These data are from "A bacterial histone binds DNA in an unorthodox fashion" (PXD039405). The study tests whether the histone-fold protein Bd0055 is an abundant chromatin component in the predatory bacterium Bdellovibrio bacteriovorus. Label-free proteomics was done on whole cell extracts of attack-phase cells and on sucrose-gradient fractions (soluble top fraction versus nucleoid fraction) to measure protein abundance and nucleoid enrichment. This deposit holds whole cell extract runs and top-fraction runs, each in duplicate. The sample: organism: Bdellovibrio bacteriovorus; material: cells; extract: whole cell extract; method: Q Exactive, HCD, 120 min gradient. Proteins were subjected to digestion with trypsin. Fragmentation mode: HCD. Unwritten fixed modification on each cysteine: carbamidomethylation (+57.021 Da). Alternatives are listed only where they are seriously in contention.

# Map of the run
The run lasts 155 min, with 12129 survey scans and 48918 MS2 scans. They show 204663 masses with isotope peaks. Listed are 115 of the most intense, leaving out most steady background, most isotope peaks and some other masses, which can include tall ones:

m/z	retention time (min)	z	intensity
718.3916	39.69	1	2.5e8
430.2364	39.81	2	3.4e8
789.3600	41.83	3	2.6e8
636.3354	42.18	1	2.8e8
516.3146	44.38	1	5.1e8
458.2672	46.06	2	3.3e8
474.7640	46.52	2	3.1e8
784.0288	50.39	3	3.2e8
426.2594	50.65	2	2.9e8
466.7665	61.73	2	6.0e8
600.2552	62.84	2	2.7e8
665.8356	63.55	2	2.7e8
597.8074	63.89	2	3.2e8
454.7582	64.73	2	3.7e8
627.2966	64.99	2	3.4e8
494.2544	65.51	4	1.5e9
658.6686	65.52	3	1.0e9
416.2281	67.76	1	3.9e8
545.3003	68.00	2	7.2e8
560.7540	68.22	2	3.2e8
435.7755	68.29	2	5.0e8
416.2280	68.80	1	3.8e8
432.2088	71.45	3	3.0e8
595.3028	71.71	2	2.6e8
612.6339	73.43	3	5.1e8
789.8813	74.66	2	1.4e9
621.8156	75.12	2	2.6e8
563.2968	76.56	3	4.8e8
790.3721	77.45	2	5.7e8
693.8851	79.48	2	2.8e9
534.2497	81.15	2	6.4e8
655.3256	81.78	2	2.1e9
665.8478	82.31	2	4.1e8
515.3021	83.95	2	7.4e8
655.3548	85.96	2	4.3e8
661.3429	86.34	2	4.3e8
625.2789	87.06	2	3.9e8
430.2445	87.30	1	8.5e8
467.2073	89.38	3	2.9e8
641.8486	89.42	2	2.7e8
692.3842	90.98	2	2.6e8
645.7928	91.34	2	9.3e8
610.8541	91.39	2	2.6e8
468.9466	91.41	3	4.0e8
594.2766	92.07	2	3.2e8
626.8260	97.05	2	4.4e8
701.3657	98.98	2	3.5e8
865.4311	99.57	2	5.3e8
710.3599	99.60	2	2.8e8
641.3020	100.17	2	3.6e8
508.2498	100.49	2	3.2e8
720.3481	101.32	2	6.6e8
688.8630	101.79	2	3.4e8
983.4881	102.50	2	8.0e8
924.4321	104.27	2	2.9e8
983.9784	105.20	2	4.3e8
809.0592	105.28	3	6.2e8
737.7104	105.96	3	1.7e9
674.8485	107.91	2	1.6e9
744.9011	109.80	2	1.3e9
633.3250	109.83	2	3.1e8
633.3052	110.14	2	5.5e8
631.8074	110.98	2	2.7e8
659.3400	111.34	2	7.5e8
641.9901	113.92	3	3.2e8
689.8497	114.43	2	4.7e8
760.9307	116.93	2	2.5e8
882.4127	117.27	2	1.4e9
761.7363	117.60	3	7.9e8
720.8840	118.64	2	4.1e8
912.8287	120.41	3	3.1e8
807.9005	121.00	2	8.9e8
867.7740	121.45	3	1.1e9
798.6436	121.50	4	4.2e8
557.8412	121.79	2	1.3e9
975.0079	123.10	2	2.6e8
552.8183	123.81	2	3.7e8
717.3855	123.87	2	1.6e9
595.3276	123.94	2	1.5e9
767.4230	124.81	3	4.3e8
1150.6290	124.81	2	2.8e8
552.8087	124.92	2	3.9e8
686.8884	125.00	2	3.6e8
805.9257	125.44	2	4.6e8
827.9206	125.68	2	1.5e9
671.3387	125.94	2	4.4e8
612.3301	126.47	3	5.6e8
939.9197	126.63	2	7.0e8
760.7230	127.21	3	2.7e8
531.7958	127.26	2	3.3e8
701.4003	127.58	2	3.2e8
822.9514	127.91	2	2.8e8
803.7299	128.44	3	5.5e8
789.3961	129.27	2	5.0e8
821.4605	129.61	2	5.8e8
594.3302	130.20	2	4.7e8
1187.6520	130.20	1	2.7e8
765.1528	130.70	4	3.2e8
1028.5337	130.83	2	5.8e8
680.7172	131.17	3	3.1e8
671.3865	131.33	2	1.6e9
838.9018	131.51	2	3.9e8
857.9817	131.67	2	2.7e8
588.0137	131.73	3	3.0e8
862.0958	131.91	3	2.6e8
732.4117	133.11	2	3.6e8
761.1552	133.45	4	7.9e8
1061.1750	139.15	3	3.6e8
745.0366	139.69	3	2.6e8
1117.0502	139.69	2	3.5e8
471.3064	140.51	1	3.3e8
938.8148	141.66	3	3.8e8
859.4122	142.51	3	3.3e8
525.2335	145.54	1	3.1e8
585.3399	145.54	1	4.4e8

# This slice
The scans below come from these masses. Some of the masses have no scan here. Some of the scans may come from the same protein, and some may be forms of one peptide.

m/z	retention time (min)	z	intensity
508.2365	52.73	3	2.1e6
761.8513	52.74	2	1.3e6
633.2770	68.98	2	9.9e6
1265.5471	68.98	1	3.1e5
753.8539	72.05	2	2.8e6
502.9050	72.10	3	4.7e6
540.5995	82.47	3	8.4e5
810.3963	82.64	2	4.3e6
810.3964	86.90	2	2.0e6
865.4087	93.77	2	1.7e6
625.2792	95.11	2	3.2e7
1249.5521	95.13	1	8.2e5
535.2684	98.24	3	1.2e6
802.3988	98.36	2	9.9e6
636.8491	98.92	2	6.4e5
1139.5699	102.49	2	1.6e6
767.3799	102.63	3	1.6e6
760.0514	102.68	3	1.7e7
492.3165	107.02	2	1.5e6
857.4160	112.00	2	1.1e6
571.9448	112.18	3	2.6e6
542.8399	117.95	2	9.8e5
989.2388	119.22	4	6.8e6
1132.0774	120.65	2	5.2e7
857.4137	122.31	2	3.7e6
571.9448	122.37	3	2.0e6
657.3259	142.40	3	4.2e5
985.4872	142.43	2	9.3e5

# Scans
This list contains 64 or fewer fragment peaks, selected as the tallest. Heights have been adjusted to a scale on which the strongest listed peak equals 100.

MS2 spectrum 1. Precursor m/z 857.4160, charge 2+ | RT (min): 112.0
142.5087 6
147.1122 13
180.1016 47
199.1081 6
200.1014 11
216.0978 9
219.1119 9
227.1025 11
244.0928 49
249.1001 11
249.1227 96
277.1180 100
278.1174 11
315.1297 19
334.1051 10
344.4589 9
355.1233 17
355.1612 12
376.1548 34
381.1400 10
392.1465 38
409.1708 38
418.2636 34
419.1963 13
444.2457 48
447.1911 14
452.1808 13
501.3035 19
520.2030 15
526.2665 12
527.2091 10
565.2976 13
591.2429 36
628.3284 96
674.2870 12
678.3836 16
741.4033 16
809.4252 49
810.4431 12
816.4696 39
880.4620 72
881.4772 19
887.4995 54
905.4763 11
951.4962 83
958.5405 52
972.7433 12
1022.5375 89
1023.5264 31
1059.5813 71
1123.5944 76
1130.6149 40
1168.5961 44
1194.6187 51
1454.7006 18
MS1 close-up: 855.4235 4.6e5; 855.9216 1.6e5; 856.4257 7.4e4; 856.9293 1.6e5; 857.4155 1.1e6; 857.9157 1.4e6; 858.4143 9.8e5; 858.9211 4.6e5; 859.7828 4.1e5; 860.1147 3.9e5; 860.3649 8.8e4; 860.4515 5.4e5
Putative peptide: FEDQATAAAMLM(+15.99)TGIK 99%
Source protein: ATP synthase subunit beta (atpD, Q6MGM7)
Peaks accounted for: y1 (147.1122), internal-QA (200.1014), internal-DQ-CO (216.0978), internal-DQ (244.0928), a2 (249.1227), b2 (277.1180), internal-DQA (315.1297), b3 (392.1465), y4 (418.2636), internal-LM(+15.99)TG (419.1963), y5-CH4SO (501.3035), b4 (520.2030), y5 (565.2976), b5 (591.2429), y6 (678.3836), y7 (809.4252), y8 (880.4620), y9-CH4SO (887.4995), y9 (951.4962), y10-CH4SO (958.5405), y10 (1022.5375), y11-CH4SO (1059.5813), y11 (1123.5944), y12-CH4SO (1130.6149), y12 (1194.6187)

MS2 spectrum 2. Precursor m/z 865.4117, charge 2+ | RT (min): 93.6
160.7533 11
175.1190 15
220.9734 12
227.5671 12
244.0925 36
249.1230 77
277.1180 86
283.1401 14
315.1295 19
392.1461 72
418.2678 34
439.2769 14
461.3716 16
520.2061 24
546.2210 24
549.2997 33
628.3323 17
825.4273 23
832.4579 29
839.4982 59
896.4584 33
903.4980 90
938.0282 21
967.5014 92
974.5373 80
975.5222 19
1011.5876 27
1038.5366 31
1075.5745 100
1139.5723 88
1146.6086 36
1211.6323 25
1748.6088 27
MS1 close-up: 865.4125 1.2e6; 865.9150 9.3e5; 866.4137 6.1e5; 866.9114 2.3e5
Relative to scan 1, this peptide measures about 15.99 Da heavier. The peaks in common include scan 1's b2, b3, b4 and y4. Shifted by that mass: scan 1's y7 to 825.4273, y8 to 896.4584, y9 to 967.5014, y10 to 1038.5366, y11 to 1139.5723.
Putative peptide: FEDQATAAAM(+15.99)LM(+15.99)TGIK 99%
Source protein: ATP synthase subunit beta (atpD, Q6MGM7)
Peaks accounted for: internal-DQ (244.0925), a2 (249.1230), b2 (277.1180), internal-DQA (315.1295), b3 (392.1461), y4 (418.2678), b4 (520.2061), y7 (825.4273), y8-CH4SO (832.4579), y8 (896.4584), y9-CH4SO (903.4980), y9 (967.5014), y10-CH4SO (974.5373), y10 (1038.5366), y11 (1139.5723)

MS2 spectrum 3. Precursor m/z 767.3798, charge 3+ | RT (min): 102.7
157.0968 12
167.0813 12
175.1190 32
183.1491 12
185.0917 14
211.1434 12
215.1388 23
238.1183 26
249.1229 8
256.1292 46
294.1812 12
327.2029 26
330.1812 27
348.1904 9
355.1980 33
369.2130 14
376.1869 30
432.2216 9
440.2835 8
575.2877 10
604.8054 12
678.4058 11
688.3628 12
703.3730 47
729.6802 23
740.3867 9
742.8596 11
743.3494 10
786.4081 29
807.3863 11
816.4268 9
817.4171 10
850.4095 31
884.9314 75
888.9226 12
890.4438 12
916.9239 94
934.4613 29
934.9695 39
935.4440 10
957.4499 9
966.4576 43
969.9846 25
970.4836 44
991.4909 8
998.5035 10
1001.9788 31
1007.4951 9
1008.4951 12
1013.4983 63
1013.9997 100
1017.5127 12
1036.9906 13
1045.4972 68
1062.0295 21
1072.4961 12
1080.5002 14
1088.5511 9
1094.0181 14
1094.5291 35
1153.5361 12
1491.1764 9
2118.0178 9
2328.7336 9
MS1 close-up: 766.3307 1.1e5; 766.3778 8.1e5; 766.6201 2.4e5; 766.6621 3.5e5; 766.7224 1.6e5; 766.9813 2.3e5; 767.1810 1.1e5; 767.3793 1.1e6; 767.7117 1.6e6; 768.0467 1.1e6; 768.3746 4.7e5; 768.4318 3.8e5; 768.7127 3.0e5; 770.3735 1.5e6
Putative peptide: unassigned

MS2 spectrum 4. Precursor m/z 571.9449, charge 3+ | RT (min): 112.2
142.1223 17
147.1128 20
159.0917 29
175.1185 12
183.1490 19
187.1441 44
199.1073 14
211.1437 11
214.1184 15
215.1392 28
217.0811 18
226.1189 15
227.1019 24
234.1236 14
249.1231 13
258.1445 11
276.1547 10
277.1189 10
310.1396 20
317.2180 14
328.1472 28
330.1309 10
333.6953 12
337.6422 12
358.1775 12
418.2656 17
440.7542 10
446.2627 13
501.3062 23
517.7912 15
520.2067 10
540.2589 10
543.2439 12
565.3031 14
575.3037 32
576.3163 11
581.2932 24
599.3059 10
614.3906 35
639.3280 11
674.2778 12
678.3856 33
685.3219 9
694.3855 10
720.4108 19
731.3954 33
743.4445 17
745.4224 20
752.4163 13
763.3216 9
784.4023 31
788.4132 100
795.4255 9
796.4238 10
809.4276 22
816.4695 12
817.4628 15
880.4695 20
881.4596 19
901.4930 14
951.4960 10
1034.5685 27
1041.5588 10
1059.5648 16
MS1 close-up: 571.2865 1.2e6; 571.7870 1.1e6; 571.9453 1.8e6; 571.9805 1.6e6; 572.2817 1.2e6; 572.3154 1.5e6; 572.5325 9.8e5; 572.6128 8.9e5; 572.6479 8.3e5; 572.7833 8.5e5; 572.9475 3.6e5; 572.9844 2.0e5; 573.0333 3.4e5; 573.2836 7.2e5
The same neutral mass as scan 1, in a different charge state and at about the same time. Recurring here: that scan's b4, y1, y4, y5, y6, y7, y8 and y9.
Putative peptide: FEDQATAAAMLM(+15.99)TGIK 99%
Source protein: ATP synthase subunit beta (atpD, Q6MGM7)
Peaks accounted for: y1 (147.1128), a2 (249.1231), b2 (277.1189), y3 (317.2180), y4 (418.2656), y5-CH4SO (501.3062), b4 (520.2067), y5 (565.3031), y6-CH4SO (614.3906), b6-H2O (674.2778), y6 (678.3856), y7-CH4SO (745.4224), b7 (763.3216), y7 (809.4276), y8-CH4SO (816.4695), y8 (880.4695), y9 (951.4960)
Apparently also in the isolation window: LTPETIGTLGGVEEAVK (3+, m/z 571.98): b2 (215.1392), y4 (446.2627), y5 (575.3037), y7 (731.3954), y8 (788.4132), y9 (901.4930), y11 (1059.5648)

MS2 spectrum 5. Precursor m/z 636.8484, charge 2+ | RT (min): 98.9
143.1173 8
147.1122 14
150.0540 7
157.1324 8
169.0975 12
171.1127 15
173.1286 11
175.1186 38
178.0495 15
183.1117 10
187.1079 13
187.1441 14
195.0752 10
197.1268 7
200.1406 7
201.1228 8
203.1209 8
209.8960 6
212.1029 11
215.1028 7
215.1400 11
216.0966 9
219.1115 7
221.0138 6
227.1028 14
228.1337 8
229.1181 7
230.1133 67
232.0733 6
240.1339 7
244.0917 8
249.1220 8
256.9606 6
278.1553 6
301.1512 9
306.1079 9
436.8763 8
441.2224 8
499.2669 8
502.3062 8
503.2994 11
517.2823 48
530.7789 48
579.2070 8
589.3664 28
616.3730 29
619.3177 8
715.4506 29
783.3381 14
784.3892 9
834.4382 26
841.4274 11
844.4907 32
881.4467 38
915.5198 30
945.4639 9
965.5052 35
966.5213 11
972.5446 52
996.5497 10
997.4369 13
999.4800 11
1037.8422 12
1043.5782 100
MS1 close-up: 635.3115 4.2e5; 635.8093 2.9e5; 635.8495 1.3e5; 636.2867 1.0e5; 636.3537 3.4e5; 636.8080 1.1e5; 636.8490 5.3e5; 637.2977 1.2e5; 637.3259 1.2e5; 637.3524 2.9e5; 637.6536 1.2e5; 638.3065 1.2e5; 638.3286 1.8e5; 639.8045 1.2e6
Putative peptide: TQAGAEVSALLGR 99%
Source protein: ATP synthase subunit beta (atpD, Q6MGM7)
Peaks accounted for: y1 (175.1186), b2-H2O (212.1029), b2 (230.1133), b3 (301.1512), y6 (616.3730), y7 (715.4506), y8 (844.4907), y9 (915.5198), y10 (972.5446), y11 (1043.5782)

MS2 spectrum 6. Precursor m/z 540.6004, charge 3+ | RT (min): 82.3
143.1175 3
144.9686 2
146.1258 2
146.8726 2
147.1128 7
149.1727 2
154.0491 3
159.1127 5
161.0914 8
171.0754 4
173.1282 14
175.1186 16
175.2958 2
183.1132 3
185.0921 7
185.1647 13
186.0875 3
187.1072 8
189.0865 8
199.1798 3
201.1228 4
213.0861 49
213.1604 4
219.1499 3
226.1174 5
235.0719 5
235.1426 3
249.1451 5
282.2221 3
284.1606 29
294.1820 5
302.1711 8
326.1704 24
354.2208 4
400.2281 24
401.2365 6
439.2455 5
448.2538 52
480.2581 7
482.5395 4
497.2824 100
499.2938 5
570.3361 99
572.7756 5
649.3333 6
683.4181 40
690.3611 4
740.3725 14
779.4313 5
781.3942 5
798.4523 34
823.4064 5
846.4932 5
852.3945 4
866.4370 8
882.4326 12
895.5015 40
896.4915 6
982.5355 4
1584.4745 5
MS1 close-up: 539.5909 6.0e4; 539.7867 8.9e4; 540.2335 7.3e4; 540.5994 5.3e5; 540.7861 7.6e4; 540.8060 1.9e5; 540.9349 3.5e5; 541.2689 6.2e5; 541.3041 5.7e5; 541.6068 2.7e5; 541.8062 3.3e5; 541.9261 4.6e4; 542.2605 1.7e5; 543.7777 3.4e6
Putative peptide: TSLVFGQM(+15.99)NEPPGAR 99%
Source protein: ATP synthase subunit beta (atpD, Q6MGM7)
Peaks accounted for: a2 (161.0914), b2-H2O (171.0754), y1 (175.1186), b2 (189.0865), internal-PGA (226.1174), y5++ (249.1451), b3-H2O (284.1606), b3 (302.1711), y4 (400.2281), b4 (401.2365), y5-NH3 (480.2581), y5 (497.2824), y7 (740.3725), y8-CH4SO (823.4064)
Apparently also in the isolation window: VSPDLPNALR (2+, m/z 541.30): b2 (187.1072), y5 (570.3361), y6 (683.4181), y8 (895.5015), y9 (982.5355)

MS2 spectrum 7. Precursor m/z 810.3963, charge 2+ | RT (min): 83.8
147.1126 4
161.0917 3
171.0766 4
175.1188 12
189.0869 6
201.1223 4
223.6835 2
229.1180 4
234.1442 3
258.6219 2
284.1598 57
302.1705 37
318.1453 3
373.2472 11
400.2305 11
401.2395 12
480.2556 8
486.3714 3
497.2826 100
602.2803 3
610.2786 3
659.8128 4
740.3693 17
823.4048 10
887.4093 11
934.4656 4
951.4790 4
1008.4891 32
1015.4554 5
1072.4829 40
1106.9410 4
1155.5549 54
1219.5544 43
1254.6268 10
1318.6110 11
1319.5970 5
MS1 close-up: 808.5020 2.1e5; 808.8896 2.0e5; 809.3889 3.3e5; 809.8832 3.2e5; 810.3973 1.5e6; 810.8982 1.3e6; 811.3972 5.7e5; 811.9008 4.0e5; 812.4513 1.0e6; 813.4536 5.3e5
The same neutral mass as scan 6, in a different charge state, but 2 min later. The peaks in common include scan 6's b2, b3, b4, y1, y4, y5 and y7.
Putative peptide: TSLVFGQM(+15.99)NEPPGAR 99%
Source protein: ATP synthase subunit beta (atpD, Q6MGM7)
Peaks accounted for: a2 (161.0917), b2-H2O (171.0766), y1 (175.1188), b2 (189.0869), internal-SL (201.1223), b3-H2O (284.1598), b3 (302.1705), a4 (373.2472), y4 (400.2305), b4 (401.2395), y5-NH3 (480.2556), y5 (497.2826), y11++ (610.2786), y12++ (659.8128), y7 (740.3693), y8-CH4SO (823.4048), y8 (887.4093), y10-CH4SO (1008.4891), y9 (1015.4554), y10 (1072.4829), y11-CH4SO (1155.5549), y11 (1219.5544), y12-CH4SO (1254.6268), y12 (1318.6110)

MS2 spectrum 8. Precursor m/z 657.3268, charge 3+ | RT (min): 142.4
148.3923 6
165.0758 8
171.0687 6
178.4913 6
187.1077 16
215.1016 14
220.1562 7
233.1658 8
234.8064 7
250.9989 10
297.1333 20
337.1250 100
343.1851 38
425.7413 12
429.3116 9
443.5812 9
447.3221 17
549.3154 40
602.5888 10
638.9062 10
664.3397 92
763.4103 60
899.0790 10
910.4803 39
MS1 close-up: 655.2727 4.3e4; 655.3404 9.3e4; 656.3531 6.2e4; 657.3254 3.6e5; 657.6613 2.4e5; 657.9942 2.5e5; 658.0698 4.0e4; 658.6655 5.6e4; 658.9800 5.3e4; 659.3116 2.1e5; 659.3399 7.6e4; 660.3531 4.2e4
Putative peptide: DVENQDVLFFVDNIFR 90%
Source protein: ATP synthase subunit beta (atpD, Q6MGM7)
Peaks accounted for: a2 (187.1077), b2 (215.1016), y4 (549.3154), y5 (664.3397), y6 (763.4103), y7 (910.4803)

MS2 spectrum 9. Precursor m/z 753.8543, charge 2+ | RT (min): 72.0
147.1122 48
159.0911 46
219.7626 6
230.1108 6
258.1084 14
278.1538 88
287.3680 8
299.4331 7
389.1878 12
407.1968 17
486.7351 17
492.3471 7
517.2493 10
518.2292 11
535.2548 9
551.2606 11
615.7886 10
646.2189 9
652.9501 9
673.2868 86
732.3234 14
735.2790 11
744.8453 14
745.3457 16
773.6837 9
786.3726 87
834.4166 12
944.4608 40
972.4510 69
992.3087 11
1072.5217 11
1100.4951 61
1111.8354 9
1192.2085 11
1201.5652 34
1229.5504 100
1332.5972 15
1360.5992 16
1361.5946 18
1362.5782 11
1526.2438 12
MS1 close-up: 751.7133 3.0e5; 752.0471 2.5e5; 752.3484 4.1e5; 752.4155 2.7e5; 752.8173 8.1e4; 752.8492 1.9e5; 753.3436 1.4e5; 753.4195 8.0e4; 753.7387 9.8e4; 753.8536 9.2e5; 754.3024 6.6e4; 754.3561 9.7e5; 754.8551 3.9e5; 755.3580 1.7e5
Putative peptide: TREGNDLWQEMK 99%
Source protein: ATP synthase subunit beta (atpD, Q6MGM7)
Peaks accounted for: y1 (147.1122), immonium W (159.0911), internal-QE-CO (230.1108), internal-QE (258.1084), y2 (278.1538), y3-H2O (389.1878), y3 (407.1968), b8++ (486.7351), y4-H2O (517.2493), y4-NH3 (518.2292), y4 (535.2548), b6 (673.2868), prec-H2O++ (744.8453), prec-NH3++ (745.3457), b7 (786.3726), y6 (834.4166), a8 (944.4608), b8 (972.4510), a9 (1072.5217), b9 (1100.4951), a10 (1201.5652), b10 (1229.5504), a11 (1332.5972), b11 (1360.5992), b11 M+1 (1361.5946)

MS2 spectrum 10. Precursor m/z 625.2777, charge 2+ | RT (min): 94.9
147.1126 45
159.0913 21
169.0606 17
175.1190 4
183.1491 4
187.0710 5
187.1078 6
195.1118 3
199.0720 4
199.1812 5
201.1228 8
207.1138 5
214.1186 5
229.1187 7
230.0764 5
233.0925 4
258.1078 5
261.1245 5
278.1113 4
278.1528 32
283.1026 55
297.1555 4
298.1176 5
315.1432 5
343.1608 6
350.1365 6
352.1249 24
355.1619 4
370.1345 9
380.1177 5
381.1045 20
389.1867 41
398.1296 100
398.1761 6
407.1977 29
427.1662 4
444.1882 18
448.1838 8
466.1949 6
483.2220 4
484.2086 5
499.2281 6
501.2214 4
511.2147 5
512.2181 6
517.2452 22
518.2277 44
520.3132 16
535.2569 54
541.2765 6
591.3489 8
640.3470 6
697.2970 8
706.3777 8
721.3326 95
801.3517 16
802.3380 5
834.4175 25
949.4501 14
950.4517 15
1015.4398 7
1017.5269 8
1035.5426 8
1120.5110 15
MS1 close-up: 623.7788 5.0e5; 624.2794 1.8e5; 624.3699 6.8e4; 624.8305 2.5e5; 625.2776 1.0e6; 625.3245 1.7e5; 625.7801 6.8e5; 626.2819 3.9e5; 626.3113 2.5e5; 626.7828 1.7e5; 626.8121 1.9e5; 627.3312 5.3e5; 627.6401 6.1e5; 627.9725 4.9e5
Compared with scan 9, this peptide measures about 257.15 Da lighter. The peaks in common include that scan's y1, y2, y3, y4 and y6.
Putative peptide: EGNDLWQEMK 99%
Source protein: ATP synthase subunit beta (atpD, Q6MGM7)
Peaks accounted for: y1 (147.1126), immonium W (159.0913), b2-H2O (169.0606), b2 (187.0710), internal-DL-CO (201.1228), internal-DL (229.1187), internal-ND (230.0764), internal-QE (258.1078), y2-NH3 (261.1245), y2 (278.1528), b3-H2O (283.1026), internal-WQ (315.1432), internal-NDL (343.1608), y3-H2O (389.1867), b4-H2O (398.1296), y3 (407.1977), internal-WQE (444.1882), b5-H2O (511.2147), y4-H2O (517.2452), y4-NH3 (518.2277), y4 (535.2569), b6-H2O (697.2970), y5 (721.3326), y6 (834.4175), y7 (949.4501), y7 M+1 (950.4517), y9 (1120.5110)

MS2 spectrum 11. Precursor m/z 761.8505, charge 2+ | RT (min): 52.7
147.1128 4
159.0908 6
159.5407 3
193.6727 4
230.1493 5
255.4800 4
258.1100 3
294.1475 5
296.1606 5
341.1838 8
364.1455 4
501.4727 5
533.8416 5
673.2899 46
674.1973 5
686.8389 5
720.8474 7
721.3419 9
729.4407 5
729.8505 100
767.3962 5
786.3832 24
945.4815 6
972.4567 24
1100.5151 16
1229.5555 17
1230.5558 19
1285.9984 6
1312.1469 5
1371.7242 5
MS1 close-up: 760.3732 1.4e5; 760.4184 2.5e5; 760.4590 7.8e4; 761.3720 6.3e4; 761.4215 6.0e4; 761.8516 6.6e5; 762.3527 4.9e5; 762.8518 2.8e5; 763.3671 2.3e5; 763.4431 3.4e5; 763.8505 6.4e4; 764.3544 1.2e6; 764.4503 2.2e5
Relative to scan 9, the neutral mass is about 15.99 Da heavier. Shared peaks include scan 9's b6, b7, b8, b9, b10 and y1. Moved by the same mass: that scan's y2 to 294.1475.
Putative peptide: TREGNDLWQEM(+15.99)K 99%
Source protein: ATP synthase subunit beta (atpD, Q6MGM7)
Peaks accounted for: y1 (147.1128), immonium W (159.0908), y2-CH4SO (230.1493), y2 (294.1475), b6 (673.2899), prec-CH4SO++ (729.8505), b7 (786.3832), b8 (972.4567), b9 (1100.5151), b10 (1229.5555), b10 M+1 (1230.5558)

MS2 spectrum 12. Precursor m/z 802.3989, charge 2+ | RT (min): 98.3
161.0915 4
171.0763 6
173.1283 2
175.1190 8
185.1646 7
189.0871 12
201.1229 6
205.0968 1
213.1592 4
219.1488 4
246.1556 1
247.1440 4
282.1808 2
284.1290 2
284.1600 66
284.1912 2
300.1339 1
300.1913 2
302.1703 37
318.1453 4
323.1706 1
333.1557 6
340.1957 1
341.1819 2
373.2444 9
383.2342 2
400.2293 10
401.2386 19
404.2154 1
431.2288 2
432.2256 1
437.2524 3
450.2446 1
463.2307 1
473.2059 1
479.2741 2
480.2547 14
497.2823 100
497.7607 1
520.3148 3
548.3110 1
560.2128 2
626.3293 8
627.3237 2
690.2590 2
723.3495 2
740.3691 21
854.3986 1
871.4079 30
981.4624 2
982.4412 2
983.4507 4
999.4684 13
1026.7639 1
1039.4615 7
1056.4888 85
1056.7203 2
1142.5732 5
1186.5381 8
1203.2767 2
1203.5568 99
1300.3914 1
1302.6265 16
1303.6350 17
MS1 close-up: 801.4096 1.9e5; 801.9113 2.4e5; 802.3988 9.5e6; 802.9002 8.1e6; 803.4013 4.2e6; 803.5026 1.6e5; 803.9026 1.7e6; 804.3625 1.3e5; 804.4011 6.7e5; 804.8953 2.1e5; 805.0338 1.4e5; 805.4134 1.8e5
Against scan 7, the neutral mass is about 15.99 Da lighter. Shared peaks include scan 7's b2, b3, b4, y1, y4, y5 and y7. Shifted by that mass: scan 7's y8 to 871.4079, y9 to 999.4684, y10 to 1056.4888, y11 to 1203.5568, y12 to 1302.6265.
Putative peptide: TSLVFGQMNEPPGAR 99%
Source protein: ATP synthase subunit beta (atpD, Q6MGM7)
Peaks accounted for: a2 (161.0915), b2-H2O (171.0763), internal-SL-CO (173.1283), y1 (175.1190), internal-LV-CO (185.1646), b2 (189.0871), internal-SL (201.1229), internal-FG (205.0968), internal-LV (213.1592), internal-VF-CO (219.1488), y2 (246.1556), internal-VF (247.1440), internal-SLV-H2O (282.1808), b3-H2O (284.1600), internal-SLV (300.1913), b3 (302.1703), internal-PPGA (323.1706), internal-FGQ (333.1557), a4 (373.2444), y4 (400.2293), b4 (401.2386), internal-VFGQ (432.2256), y5-NH3 (480.2547), y5 (497.2823), a5 (520.3148), b5 (548.3110), y6 (626.3293), y7 (740.3691), y8 (871.4079), y9-H2O (981.4624), y9-NH3 (982.4412), y9 (999.4684), y10-NH3 (1039.4615), y10 (1056.4888), y11 (1203.5568), y12 (1302.6265), y12 M+1 (1303.6350)

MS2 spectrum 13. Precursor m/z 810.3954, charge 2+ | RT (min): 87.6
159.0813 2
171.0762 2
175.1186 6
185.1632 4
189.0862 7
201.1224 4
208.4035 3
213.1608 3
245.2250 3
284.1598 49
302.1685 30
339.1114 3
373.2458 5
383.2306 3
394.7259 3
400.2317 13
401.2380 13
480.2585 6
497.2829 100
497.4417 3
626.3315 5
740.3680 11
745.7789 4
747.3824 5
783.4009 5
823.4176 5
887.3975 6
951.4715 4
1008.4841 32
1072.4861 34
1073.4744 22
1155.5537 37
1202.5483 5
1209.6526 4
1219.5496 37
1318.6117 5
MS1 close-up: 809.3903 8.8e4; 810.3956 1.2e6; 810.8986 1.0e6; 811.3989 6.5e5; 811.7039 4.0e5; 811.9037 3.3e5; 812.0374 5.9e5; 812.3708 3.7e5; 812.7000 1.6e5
The same precursor as scan 7, but 4 min later. Recurring here: scan 7's y1, y4, y5, y7, y8, y10, y11 and y12.
Putative peptide: TSLVFGQM(+15.99)NEPPGAR 99%
Source protein: ATP synthase subunit beta (atpD, Q6MGM7)
Peaks accounted for: b2-H2O (171.0762), y1 (175.1186), internal-LV-CO (185.1632), b2 (189.0862), internal-SL (201.1224), internal-LV (213.1608), b3-H2O (284.1598), b3 (302.1685), a4 (373.2458), b4-H2O (383.2306), y4 (400.2317), b4 (401.2380), y5-NH3 (480.2585), y5 (497.2829), y6 (626.3315), y7 (740.3680), y8 (887.3975), y10-CH4SO (1008.4841), y10 (1072.4861), y11-CH4SO (1155.5537), b11-H2O (1202.5483), y11 (1219.5496), y12 (1318.6117)

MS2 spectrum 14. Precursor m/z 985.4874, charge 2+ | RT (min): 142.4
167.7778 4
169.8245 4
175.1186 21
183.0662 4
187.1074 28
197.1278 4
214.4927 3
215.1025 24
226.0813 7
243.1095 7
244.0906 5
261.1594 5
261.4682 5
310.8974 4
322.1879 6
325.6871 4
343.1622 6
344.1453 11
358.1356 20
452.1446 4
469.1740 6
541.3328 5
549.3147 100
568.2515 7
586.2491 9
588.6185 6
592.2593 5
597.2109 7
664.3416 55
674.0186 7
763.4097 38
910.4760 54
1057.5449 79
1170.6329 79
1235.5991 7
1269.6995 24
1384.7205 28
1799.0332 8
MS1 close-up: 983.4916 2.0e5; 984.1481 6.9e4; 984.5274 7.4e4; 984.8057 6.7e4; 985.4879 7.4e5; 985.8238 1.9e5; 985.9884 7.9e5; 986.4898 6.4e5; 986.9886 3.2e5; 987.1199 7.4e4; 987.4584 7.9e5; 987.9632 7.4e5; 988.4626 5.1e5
Same neutral mass as scan 8, in a different charge state and at about the same time. Recurring here: that scan's b2, y4, y5, y6 and y7.
Putative peptide: DVENQDVLFFVDNIFR 99%
Source protein: ATP synthase subunit beta (atpD, Q6MGM7)
Peaks accounted for: y1 (175.1186), a2 (187.1074), b2 (215.1025), internal-EN-H2O (226.0813), internal-NQ (243.1095), internal-EN (244.0906), internal-LF (261.1594), y2 (322.1879), internal-VEN (343.1622), b3 (344.1453), internal-NQD (358.1356), y4 (549.3147), b5 (586.2491), y5 (664.3416), y6 (763.4097), y7 (910.4760), y8 (1057.5449), y9 (1170.6329), y10 (1269.6995), y11 (1384.7205)

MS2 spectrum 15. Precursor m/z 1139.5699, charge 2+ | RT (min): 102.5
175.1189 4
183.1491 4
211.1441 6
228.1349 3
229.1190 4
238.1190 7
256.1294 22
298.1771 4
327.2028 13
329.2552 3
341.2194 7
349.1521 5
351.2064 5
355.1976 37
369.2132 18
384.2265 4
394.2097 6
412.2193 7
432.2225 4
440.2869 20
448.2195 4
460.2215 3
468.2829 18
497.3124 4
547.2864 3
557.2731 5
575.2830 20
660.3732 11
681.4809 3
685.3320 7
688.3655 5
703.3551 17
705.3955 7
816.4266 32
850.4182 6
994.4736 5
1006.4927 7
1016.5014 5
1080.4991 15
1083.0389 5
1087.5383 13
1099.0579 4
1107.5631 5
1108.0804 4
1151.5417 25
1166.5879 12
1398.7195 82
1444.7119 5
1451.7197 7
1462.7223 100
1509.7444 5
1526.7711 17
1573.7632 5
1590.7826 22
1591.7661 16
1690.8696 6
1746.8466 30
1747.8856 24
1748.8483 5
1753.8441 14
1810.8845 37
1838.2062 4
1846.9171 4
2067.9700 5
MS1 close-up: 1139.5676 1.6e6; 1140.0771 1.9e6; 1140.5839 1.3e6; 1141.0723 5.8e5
Putative peptide: IPSAVGYQPTLATEM(+15.99)GTLQER 99%
Source protein: ATP synthase subunit beta (atpD, Q6MGM7)
Peaks accounted for: y1 (175.1189), a2 (183.1491), b2 (211.1441), internal-AVG (228.1349), internal-PSA-H2O (238.1190), internal-PSA (256.1294), b3 (298.1771), a4 (341.2194), internal-GYQ (349.1521), b4-H2O (351.2064), internal-PSAV (355.1976), b4 (369.2132), internal-PSAVG (412.2193), y3 (432.2225), a5 (440.2869), internal-VGYQ (448.2195), b5 (468.2829), internal-PSAVGY (575.2830), a7 (660.3732), b7 (688.3655), b8 (816.4266), y7 (850.4182), y9-CH4SO (1016.5014), y9 (1080.4991), y20++ (1083.0389), y10-CH4SO (1087.5383), y10 (1151.5417), y13-CH4SO (1398.7195), y13-H2O (1444.7119), y13 (1462.7223), y14-NH3 (1573.7632), y14 (1590.7826), y15 (1753.8441), y16 (1810.8845), b18 (1846.9171)

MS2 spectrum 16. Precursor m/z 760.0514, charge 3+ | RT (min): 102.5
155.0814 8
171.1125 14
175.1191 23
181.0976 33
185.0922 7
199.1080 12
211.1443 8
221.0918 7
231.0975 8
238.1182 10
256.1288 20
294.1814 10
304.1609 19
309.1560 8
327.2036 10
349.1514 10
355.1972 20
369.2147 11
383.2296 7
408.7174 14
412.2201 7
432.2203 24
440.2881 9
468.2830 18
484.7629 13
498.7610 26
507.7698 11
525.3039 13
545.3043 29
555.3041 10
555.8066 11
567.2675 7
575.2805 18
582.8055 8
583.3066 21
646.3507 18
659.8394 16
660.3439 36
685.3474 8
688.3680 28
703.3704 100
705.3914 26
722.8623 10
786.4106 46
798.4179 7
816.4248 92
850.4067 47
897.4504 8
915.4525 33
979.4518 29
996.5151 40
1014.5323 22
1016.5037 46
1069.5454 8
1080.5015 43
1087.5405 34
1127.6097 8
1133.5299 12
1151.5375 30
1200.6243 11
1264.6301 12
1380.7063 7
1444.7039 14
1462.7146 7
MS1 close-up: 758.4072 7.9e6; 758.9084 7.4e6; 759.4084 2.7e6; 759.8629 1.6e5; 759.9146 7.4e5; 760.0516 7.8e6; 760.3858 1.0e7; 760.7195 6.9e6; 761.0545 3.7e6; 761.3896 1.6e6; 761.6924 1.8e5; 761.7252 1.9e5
Same neutral mass as scan 15, at another charge and at about the same time. The peaks in common include scan 15's b7, b8, y1, y3, y7, y9, y10 and y13.
Putative peptide: IPSAVGYQPTLATEM(+15.99)GTLQER 98%
Source protein: ATP synthase subunit beta (atpD, Q6MGM7)
Peaks accounted for: internal-AV (171.1125), y1 (175.1191), internal-PT-H2O (181.0976), internal-PS (185.0922), internal-PT (199.1080), b2 (211.1443), internal-GY (221.0918), internal-TE (231.0975), internal-PSA-H2O (238.1182), internal-PSA (256.1288), y2 (304.1609), internal-GYQ (349.1514), internal-PSAV (355.1972), b4 (369.2147), internal-PTLA (383.2296), internal-PSAVG (412.2201), y3 (432.2203), a5 (440.2881), b5 (468.2830), b6 (525.3039), y4 (545.3043), y10-H2O++ (567.2675), internal-PSAVGY (575.2805), y5 (646.3507), b7 (688.3680), y6 (703.3704), y13-H2O++ (722.8623), y7-CH4SO (786.4106), b8-H2O (798.4179), b8 (816.4248), y7 (850.4067), y8-CH4SO (915.4525), y8 (979.4518), b10-H2O (996.5151), b10 (1014.5323), y9-CH4SO (1016.5037), y9 (1080.5015), y10-CH4SO (1087.5405), b11 (1127.6097), y10-H2O (1133.5299), y10 (1151.5375), y11-CH4SO (1200.6243), y11 (1264.6301), y13-H2O (1444.7039), y13 (1462.7146)

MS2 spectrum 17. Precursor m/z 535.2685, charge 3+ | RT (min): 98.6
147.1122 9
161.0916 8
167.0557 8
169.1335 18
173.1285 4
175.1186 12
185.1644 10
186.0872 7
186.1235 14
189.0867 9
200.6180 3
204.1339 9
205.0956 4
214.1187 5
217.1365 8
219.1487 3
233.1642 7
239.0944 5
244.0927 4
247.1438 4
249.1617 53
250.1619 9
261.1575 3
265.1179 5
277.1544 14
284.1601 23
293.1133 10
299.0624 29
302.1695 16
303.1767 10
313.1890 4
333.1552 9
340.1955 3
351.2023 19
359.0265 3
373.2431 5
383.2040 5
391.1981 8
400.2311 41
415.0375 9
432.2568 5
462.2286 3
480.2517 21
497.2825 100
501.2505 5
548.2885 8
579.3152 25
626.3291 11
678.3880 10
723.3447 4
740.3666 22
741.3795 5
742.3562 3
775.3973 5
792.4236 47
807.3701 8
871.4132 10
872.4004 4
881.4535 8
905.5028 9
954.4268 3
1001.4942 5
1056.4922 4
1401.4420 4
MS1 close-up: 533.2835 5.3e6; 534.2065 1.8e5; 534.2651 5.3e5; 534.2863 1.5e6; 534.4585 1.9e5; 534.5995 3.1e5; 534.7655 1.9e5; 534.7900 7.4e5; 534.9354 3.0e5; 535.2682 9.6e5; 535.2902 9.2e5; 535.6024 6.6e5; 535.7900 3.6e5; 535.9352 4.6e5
Same neutral mass as scan 12, in a different charge state and at about the same time. The peaks in common include that scan's b3, y1, y4, y5, y6, y7, y8 and y10.
Putative peptide: TSLVFGQMNEPPGAR 99%
Source protein: ATP synthase subunit beta (atpD, Q6MGM7)
Peaks accounted for: a2 (161.0916), y1 (175.1186), b2 (189.0867), y4++ (200.6180), b3-H2O (284.1601), b3 (302.1695), y3 (303.1767), internal-FGQ (333.1552), y4-NH3 (383.2040), y4 (400.2311), y5-NH3 (480.2517), y5 (497.2825), y6 (626.3291), y7-NH3 (723.3447), y7 (740.3666), y8 (871.4132), y10 (1056.4922)

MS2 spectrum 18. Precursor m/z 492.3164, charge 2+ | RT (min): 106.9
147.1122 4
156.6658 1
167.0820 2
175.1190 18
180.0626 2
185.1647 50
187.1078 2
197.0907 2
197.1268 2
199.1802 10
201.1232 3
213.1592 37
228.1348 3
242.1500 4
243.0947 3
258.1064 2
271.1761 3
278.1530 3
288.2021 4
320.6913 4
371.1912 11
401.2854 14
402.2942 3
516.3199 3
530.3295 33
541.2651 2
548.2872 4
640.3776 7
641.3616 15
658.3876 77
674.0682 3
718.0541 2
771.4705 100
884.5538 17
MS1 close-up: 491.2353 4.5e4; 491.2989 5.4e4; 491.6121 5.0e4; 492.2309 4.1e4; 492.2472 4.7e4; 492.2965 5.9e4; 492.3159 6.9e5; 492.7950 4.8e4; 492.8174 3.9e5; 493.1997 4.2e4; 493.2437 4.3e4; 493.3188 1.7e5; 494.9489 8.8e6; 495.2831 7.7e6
Putative peptide: VLIQELIR 99%
Source protein: ATP synthase subunit beta (atpD, Q6MGM7)
Peaks accounted for: y1 (175.1190), a2 (185.1647), b2 (213.1592), internal-IQ (242.1500), internal-QE (258.1064), y2-NH3 (271.1761), y2 (288.2021), y5-H2O++ (320.6913), internal-IQE (371.1912), y3 (401.2854), y4 (530.3295), y5-H2O (640.3776), y5-NH3 (641.3616), y5 (658.3876), y6 (771.4705), y7 (884.5538)

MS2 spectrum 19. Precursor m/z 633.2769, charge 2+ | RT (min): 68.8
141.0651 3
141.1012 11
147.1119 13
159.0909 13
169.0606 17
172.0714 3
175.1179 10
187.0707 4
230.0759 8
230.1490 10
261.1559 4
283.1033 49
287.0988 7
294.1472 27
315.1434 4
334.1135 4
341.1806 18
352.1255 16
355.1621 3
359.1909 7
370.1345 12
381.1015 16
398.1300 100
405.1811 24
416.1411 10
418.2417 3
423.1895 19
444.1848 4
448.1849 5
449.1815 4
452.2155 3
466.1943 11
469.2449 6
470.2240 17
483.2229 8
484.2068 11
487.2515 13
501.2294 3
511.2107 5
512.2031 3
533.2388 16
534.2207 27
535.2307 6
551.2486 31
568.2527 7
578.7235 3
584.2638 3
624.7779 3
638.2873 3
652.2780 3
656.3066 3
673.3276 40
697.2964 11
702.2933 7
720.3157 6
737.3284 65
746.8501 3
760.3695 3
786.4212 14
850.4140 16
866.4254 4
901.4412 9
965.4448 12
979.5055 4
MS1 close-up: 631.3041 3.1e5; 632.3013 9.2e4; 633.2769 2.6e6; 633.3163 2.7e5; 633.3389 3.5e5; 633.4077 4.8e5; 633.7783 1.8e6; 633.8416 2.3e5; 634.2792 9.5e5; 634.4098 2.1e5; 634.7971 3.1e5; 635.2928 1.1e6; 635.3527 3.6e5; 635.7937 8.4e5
Relative to scan 10, this peptide measures about 16.00 Da heavier. The peaks in common include scan 10's b2 and y1. Shifted by that mass: scan 10's y2 to 294.1472, y3 to 423.1895, y4 to 551.2486, y5 to 737.3284, y6 to 850.4140.
Putative peptide: EGNDLWQEM(+15.99)K 99%
Source protein: ATP synthase subunit beta (atpD, Q6MGM7)
Peaks accounted for: y1 (147.1119), immonium W (159.0909), b2-H2O (169.0606), internal-GN (172.0714), b2 (187.0707), internal-ND (230.0759), y2-CH4SO (230.1490), b3-H2O (283.1033), internal-GND (287.0988), y2 (294.1472), internal-WQ (315.1434), y3-CH4SO (359.1909), b4-H2O (398.1300), y3-H2O (405.1811), b4 (416.1411), y3 (423.1895), internal-WQE (444.1848), y7++ (483.2229), y4-CH4SO (487.2515), b5-H2O (511.2107), b5-NH3 (512.2031), y4-H2O (533.2388), y4-NH3 (534.2207), y4 (551.2486), y5-CH4SO (673.3276), b6-H2O (697.2964), y5 (737.3284), y6 (850.4140), y7-CH4SO (901.4412), y7 (965.4448)

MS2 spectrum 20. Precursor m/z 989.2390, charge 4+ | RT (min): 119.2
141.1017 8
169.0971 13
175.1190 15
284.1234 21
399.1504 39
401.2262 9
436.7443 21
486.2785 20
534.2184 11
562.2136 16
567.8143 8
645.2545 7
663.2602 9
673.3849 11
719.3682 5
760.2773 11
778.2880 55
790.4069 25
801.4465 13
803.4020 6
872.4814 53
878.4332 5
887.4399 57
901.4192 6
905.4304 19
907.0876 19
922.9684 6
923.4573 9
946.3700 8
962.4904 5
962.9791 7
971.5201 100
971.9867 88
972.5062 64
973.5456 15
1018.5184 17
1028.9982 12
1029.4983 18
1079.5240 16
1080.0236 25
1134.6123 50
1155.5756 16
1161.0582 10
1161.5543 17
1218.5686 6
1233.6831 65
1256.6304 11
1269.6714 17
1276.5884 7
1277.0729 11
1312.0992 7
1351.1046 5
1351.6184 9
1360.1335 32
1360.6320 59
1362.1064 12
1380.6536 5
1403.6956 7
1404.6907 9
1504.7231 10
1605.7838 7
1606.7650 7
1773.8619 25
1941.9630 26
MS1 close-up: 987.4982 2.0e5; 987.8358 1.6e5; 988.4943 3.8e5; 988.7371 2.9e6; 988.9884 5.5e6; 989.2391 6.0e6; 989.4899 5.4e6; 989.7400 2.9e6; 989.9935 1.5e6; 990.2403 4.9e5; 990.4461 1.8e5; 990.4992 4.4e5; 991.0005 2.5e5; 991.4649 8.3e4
Putative peptide: KGSITSVQAVYVPADDYTDPAPATTFTHLDATTNLDR as its M+2 isotope 99%
Source protein: ATP synthase subunit beta (atpD, Q6MGM7)
Peaks accounted for: b2-NH3 (169.0971), y1 (175.1190), internal-PAD (284.1234), internal-PADD (399.1504), b8++ (401.2262), b9++ (436.7443), b10++ (486.2785), internal-PADDY (562.2136), b11++ (567.8143), internal-PADDYT (663.2602), b7 (673.3849), y6 (719.3682), y7 (790.4069), b8 (801.4465), y14++ (803.4020), b9 (872.4814), y16-H2O++ (878.4332), y16++ (887.4399), y8 (905.4304), y25+++ (907.0876), y17++ (922.9684), y18-H2O++ (962.4904), y18-NH3++ (962.9791), y9 (1018.5184), y19++ (1028.9982), y19++ M+1 (1029.4983), y20++ (1079.5240), y20++ M+1 (1080.0236), b11 (1134.6123), y10 (1155.5756), y21++ (1161.0582), y21++ M+1 (1161.5543), y22++ (1218.5686), b12 (1233.6831), y11 (1256.6304), y25-H2O++ (1351.1046), y25-NH3++ (1351.6184), y25++ (1360.1335), y25++ M+1 (1360.6320), y12 (1403.6956), y12 M+1 (1404.6907), y13 (1504.7231), y14 (1605.7838), y16 (1773.8619), y18 (1941.9630)

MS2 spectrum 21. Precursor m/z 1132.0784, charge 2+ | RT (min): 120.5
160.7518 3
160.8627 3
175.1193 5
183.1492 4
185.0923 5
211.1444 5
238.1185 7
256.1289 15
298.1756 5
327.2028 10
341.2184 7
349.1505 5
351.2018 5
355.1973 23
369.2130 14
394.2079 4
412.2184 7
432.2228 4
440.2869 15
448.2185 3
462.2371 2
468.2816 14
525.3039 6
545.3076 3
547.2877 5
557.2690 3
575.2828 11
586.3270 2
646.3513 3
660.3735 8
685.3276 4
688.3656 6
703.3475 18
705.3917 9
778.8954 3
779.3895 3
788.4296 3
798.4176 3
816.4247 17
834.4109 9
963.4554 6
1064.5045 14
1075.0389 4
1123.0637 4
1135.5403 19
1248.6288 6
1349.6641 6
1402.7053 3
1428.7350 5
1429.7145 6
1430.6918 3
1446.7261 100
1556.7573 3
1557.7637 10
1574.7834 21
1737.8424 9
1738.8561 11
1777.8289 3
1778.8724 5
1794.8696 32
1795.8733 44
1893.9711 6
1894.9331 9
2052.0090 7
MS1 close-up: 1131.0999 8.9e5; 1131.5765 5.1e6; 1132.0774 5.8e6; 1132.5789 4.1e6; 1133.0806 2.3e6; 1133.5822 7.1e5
Putative peptide: IPSAVGYQPTLATEMGTLQER as its M+1 isotope 99%
Source protein: ATP synthase subunit beta (atpD, Q6MGM7)
Peaks accounted for: y1 (175.1193), a2 (183.1492), internal-PS (185.0923), b2 (211.1444), internal-PSA-H2O (238.1185), internal-PSA (256.1289), b3 (298.1756), a4 (341.2184), internal-GYQ (349.1505), b4-H2O (351.2018), internal-PSAV (355.1973), b4 (369.2130), internal-PSAVG (412.2184), y3 (432.2228), a5 (440.2869), internal-VGYQ (448.2185), b5 (468.2816), b6 (525.3039), y4 (545.3076), internal-PSAVGY (575.2828), y5 (646.3513), a7 (660.3735), b7 (688.3656), y14-H2O++ (778.8954), y14-NH3++ (779.3895), a8 (788.4296), b8-H2O (798.4176), b8 (816.4247), y7 (834.4109), y8 (963.4554), y9 (1064.5045), y20++ (1075.0389), prec-NH3++ (1123.0637), y10 (1135.5403), y11 (1248.6288), y12 (1349.6641), b14 (1428.7350), y13 (1446.7261), y14-NH3 (1557.7637), y14 (1574.7834), y15 (1737.8424), y15 M+1 (1738.8561), y16-NH3 (1777.8289), y16 (1794.8696), y16 M+1 (1795.8733), y19 (2052.0090)

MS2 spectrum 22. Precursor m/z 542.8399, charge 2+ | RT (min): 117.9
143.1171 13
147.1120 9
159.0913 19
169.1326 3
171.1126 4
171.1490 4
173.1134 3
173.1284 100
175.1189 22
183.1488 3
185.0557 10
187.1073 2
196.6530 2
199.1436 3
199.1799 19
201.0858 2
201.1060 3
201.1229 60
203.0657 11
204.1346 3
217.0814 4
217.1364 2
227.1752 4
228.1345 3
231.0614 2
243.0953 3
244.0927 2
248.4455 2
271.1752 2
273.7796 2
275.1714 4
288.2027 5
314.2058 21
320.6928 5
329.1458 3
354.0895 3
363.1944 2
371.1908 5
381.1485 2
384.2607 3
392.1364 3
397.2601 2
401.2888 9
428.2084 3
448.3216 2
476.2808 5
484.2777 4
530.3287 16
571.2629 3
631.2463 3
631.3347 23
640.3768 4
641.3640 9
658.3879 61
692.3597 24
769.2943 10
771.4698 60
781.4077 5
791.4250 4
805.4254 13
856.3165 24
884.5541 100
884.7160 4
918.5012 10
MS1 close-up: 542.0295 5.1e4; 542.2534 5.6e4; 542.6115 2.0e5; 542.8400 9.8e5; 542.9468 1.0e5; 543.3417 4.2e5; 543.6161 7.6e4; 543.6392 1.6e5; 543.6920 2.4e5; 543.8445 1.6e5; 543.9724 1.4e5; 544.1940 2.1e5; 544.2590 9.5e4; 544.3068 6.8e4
Relative to scan 18, this peptide measures about 101.05 Da heavier. Shared peaks include scan 18's y1, y2, y3, y4, y5, y6 and y7. Shifted by that mass: that scan's b2 to 314.2058 (b3 here).
Putative peptide: TVLIQELIR 99%
Source protein: ATP synthase subunit beta (atpD, Q6MGM7)
Peaks accounted for: a2 (173.1284), y1 (175.1189), internal-LI-CO (199.1799), b2 (201.1229), internal-LI (227.1752), y2-NH3 (271.1752), y2 (288.2027), b3 (314.2058), y5-H2O++ (320.6928), internal-IQE (371.1908), y3-NH3 (384.2607), y3 (401.2888), internal-LIQE (484.2777), y4 (530.3287), y5-H2O (640.3768), y5-NH3 (641.3640), y5 (658.3879), y6 (771.4698), y7 (884.5541)

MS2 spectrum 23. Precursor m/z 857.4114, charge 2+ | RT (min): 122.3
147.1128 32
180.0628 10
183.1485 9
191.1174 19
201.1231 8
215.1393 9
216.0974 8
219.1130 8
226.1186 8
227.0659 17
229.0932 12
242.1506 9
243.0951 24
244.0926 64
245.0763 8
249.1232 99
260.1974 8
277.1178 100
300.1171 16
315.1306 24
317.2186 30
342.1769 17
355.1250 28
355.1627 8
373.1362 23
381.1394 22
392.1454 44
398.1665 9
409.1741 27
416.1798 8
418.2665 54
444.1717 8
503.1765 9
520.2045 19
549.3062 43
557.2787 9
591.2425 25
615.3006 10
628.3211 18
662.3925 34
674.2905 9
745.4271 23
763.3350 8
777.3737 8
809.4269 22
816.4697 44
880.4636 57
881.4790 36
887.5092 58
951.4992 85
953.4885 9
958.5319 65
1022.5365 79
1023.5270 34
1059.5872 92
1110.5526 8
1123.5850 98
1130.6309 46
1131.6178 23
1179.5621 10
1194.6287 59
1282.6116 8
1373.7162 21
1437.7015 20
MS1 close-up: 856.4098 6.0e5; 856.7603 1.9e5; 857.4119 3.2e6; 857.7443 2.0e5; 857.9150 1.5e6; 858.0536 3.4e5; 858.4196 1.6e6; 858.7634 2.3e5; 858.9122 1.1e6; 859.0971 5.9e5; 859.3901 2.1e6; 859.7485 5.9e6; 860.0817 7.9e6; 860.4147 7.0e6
The same neutral mass as scan 4, at another charge, but 10 min later. A modification may sit on another residue here, which would move the fragments between the two sites. Shared peaks include scan 4's b2, b4, y1, y3, y4, y7, y8 and y9.
Putative peptide: FEDQATAAAM(+15.99)LMTGIK 99%
Source protein: ATP synthase subunit beta (atpD, Q6MGM7)
Peaks accounted for: y1 (147.1128), internal-DQ-CO (216.0974), internal-ED-H2O (227.0659), internal-DQ (244.0926), internal-ED (245.0763), a2 (249.1232), y2 (260.1974), b2 (277.1178), internal-DQA (315.1306), y3 (317.2186), internal-EDQ-H2O (355.1250), internal-EDQ (373.1362), b3 (392.1454), internal-DQAT (416.1798), y4 (418.2665), internal-EDQA (444.1717), b4-NH3 (503.1765), b4 (520.2045), y5 (549.3062), b5 (591.2425), y6 (662.3925), y7-CH4SO (745.4271), y7 (809.4269), y8-CH4SO (816.4697), y8 (880.4636), y9 (951.4992), y10 (1022.5365), y11-CH4SO (1059.5872), y11 (1123.5850), y12-CH4SO (1130.6309), y12 (1194.6287), y14-CH4SO (1373.7162), y14 (1437.7015)

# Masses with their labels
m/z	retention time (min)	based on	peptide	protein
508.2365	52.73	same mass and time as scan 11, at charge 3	TREGNDLWQEM(+15.99)K	atpD
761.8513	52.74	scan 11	TREGNDLWQEM(+15.99)K	atpD
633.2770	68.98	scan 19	EGNDLWQEM(+15.99)K	atpD
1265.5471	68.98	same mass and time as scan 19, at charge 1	EGNDLWQEM(+15.99)K	atpD
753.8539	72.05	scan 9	TREGNDLWQEMK	atpD
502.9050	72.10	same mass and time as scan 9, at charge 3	TREGNDLWQEMK	atpD
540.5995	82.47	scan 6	TSLVFGQM(+15.99)NEPPGAR	atpD
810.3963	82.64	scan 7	TSLVFGQM(+15.99)NEPPGAR	atpD
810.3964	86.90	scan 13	TSLVFGQM(+15.99)NEPPGAR	atpD
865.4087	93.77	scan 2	FEDQATAAAM(+15.99)LM(+15.99)TGIK	atpD
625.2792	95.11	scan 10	EGNDLWQEMK	atpD
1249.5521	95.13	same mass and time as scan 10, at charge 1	EGNDLWQEMK	atpD
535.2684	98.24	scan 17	TSLVFGQMNEPPGAR	atpD
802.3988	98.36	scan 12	TSLVFGQMNEPPGAR	atpD
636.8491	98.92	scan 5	TQAGAEVSALLGR	atpD
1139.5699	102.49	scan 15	IPSAVGYQPTLATEM(+15.99)GTLQER	atpD
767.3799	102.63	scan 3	unlabelled	-
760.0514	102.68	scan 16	IPSAVGYQPTLATEM(+15.99)GTLQER	atpD
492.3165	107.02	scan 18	VLIQELIR	atpD
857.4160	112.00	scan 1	FEDQATAAAMLM(+15.99)TGIK	atpD
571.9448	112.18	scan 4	FEDQATAAAMLM(+15.99)TGIK	atpD
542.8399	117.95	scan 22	TVLIQELIR	atpD
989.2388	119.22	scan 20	KGSITSVQAVYVPADDYTDPAPATTFTHLDATTNLDR as its M+2 isotope	atpD
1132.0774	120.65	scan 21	IPSAVGYQPTLATEMGTLQER as its M+1 isotope	atpD
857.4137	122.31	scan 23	FEDQATAAAM(+15.99)LMTGIK	atpD
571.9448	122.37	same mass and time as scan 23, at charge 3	FEDQATAAAM(+15.99)LMTGIK	atpD
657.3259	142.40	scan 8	DVENQDVLFFVDNIFR	atpD
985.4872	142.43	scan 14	DVENQDVLFFVDNIFR	atpD

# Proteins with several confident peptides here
- Scans 1, 2, 4, 5, 6, 7, 8, 9, 10, 11, 12, 13, 14, 15, 16, 17, 18, 19, 20, 21, 22 and 23: 10 peptides of ATP synthase subunit beta (atpD, Q6MGM7). These scans cover residues 122-137, 162-170, 189-200, 208-222, 238-253, 255-288 and 294-330 of its 468 residues.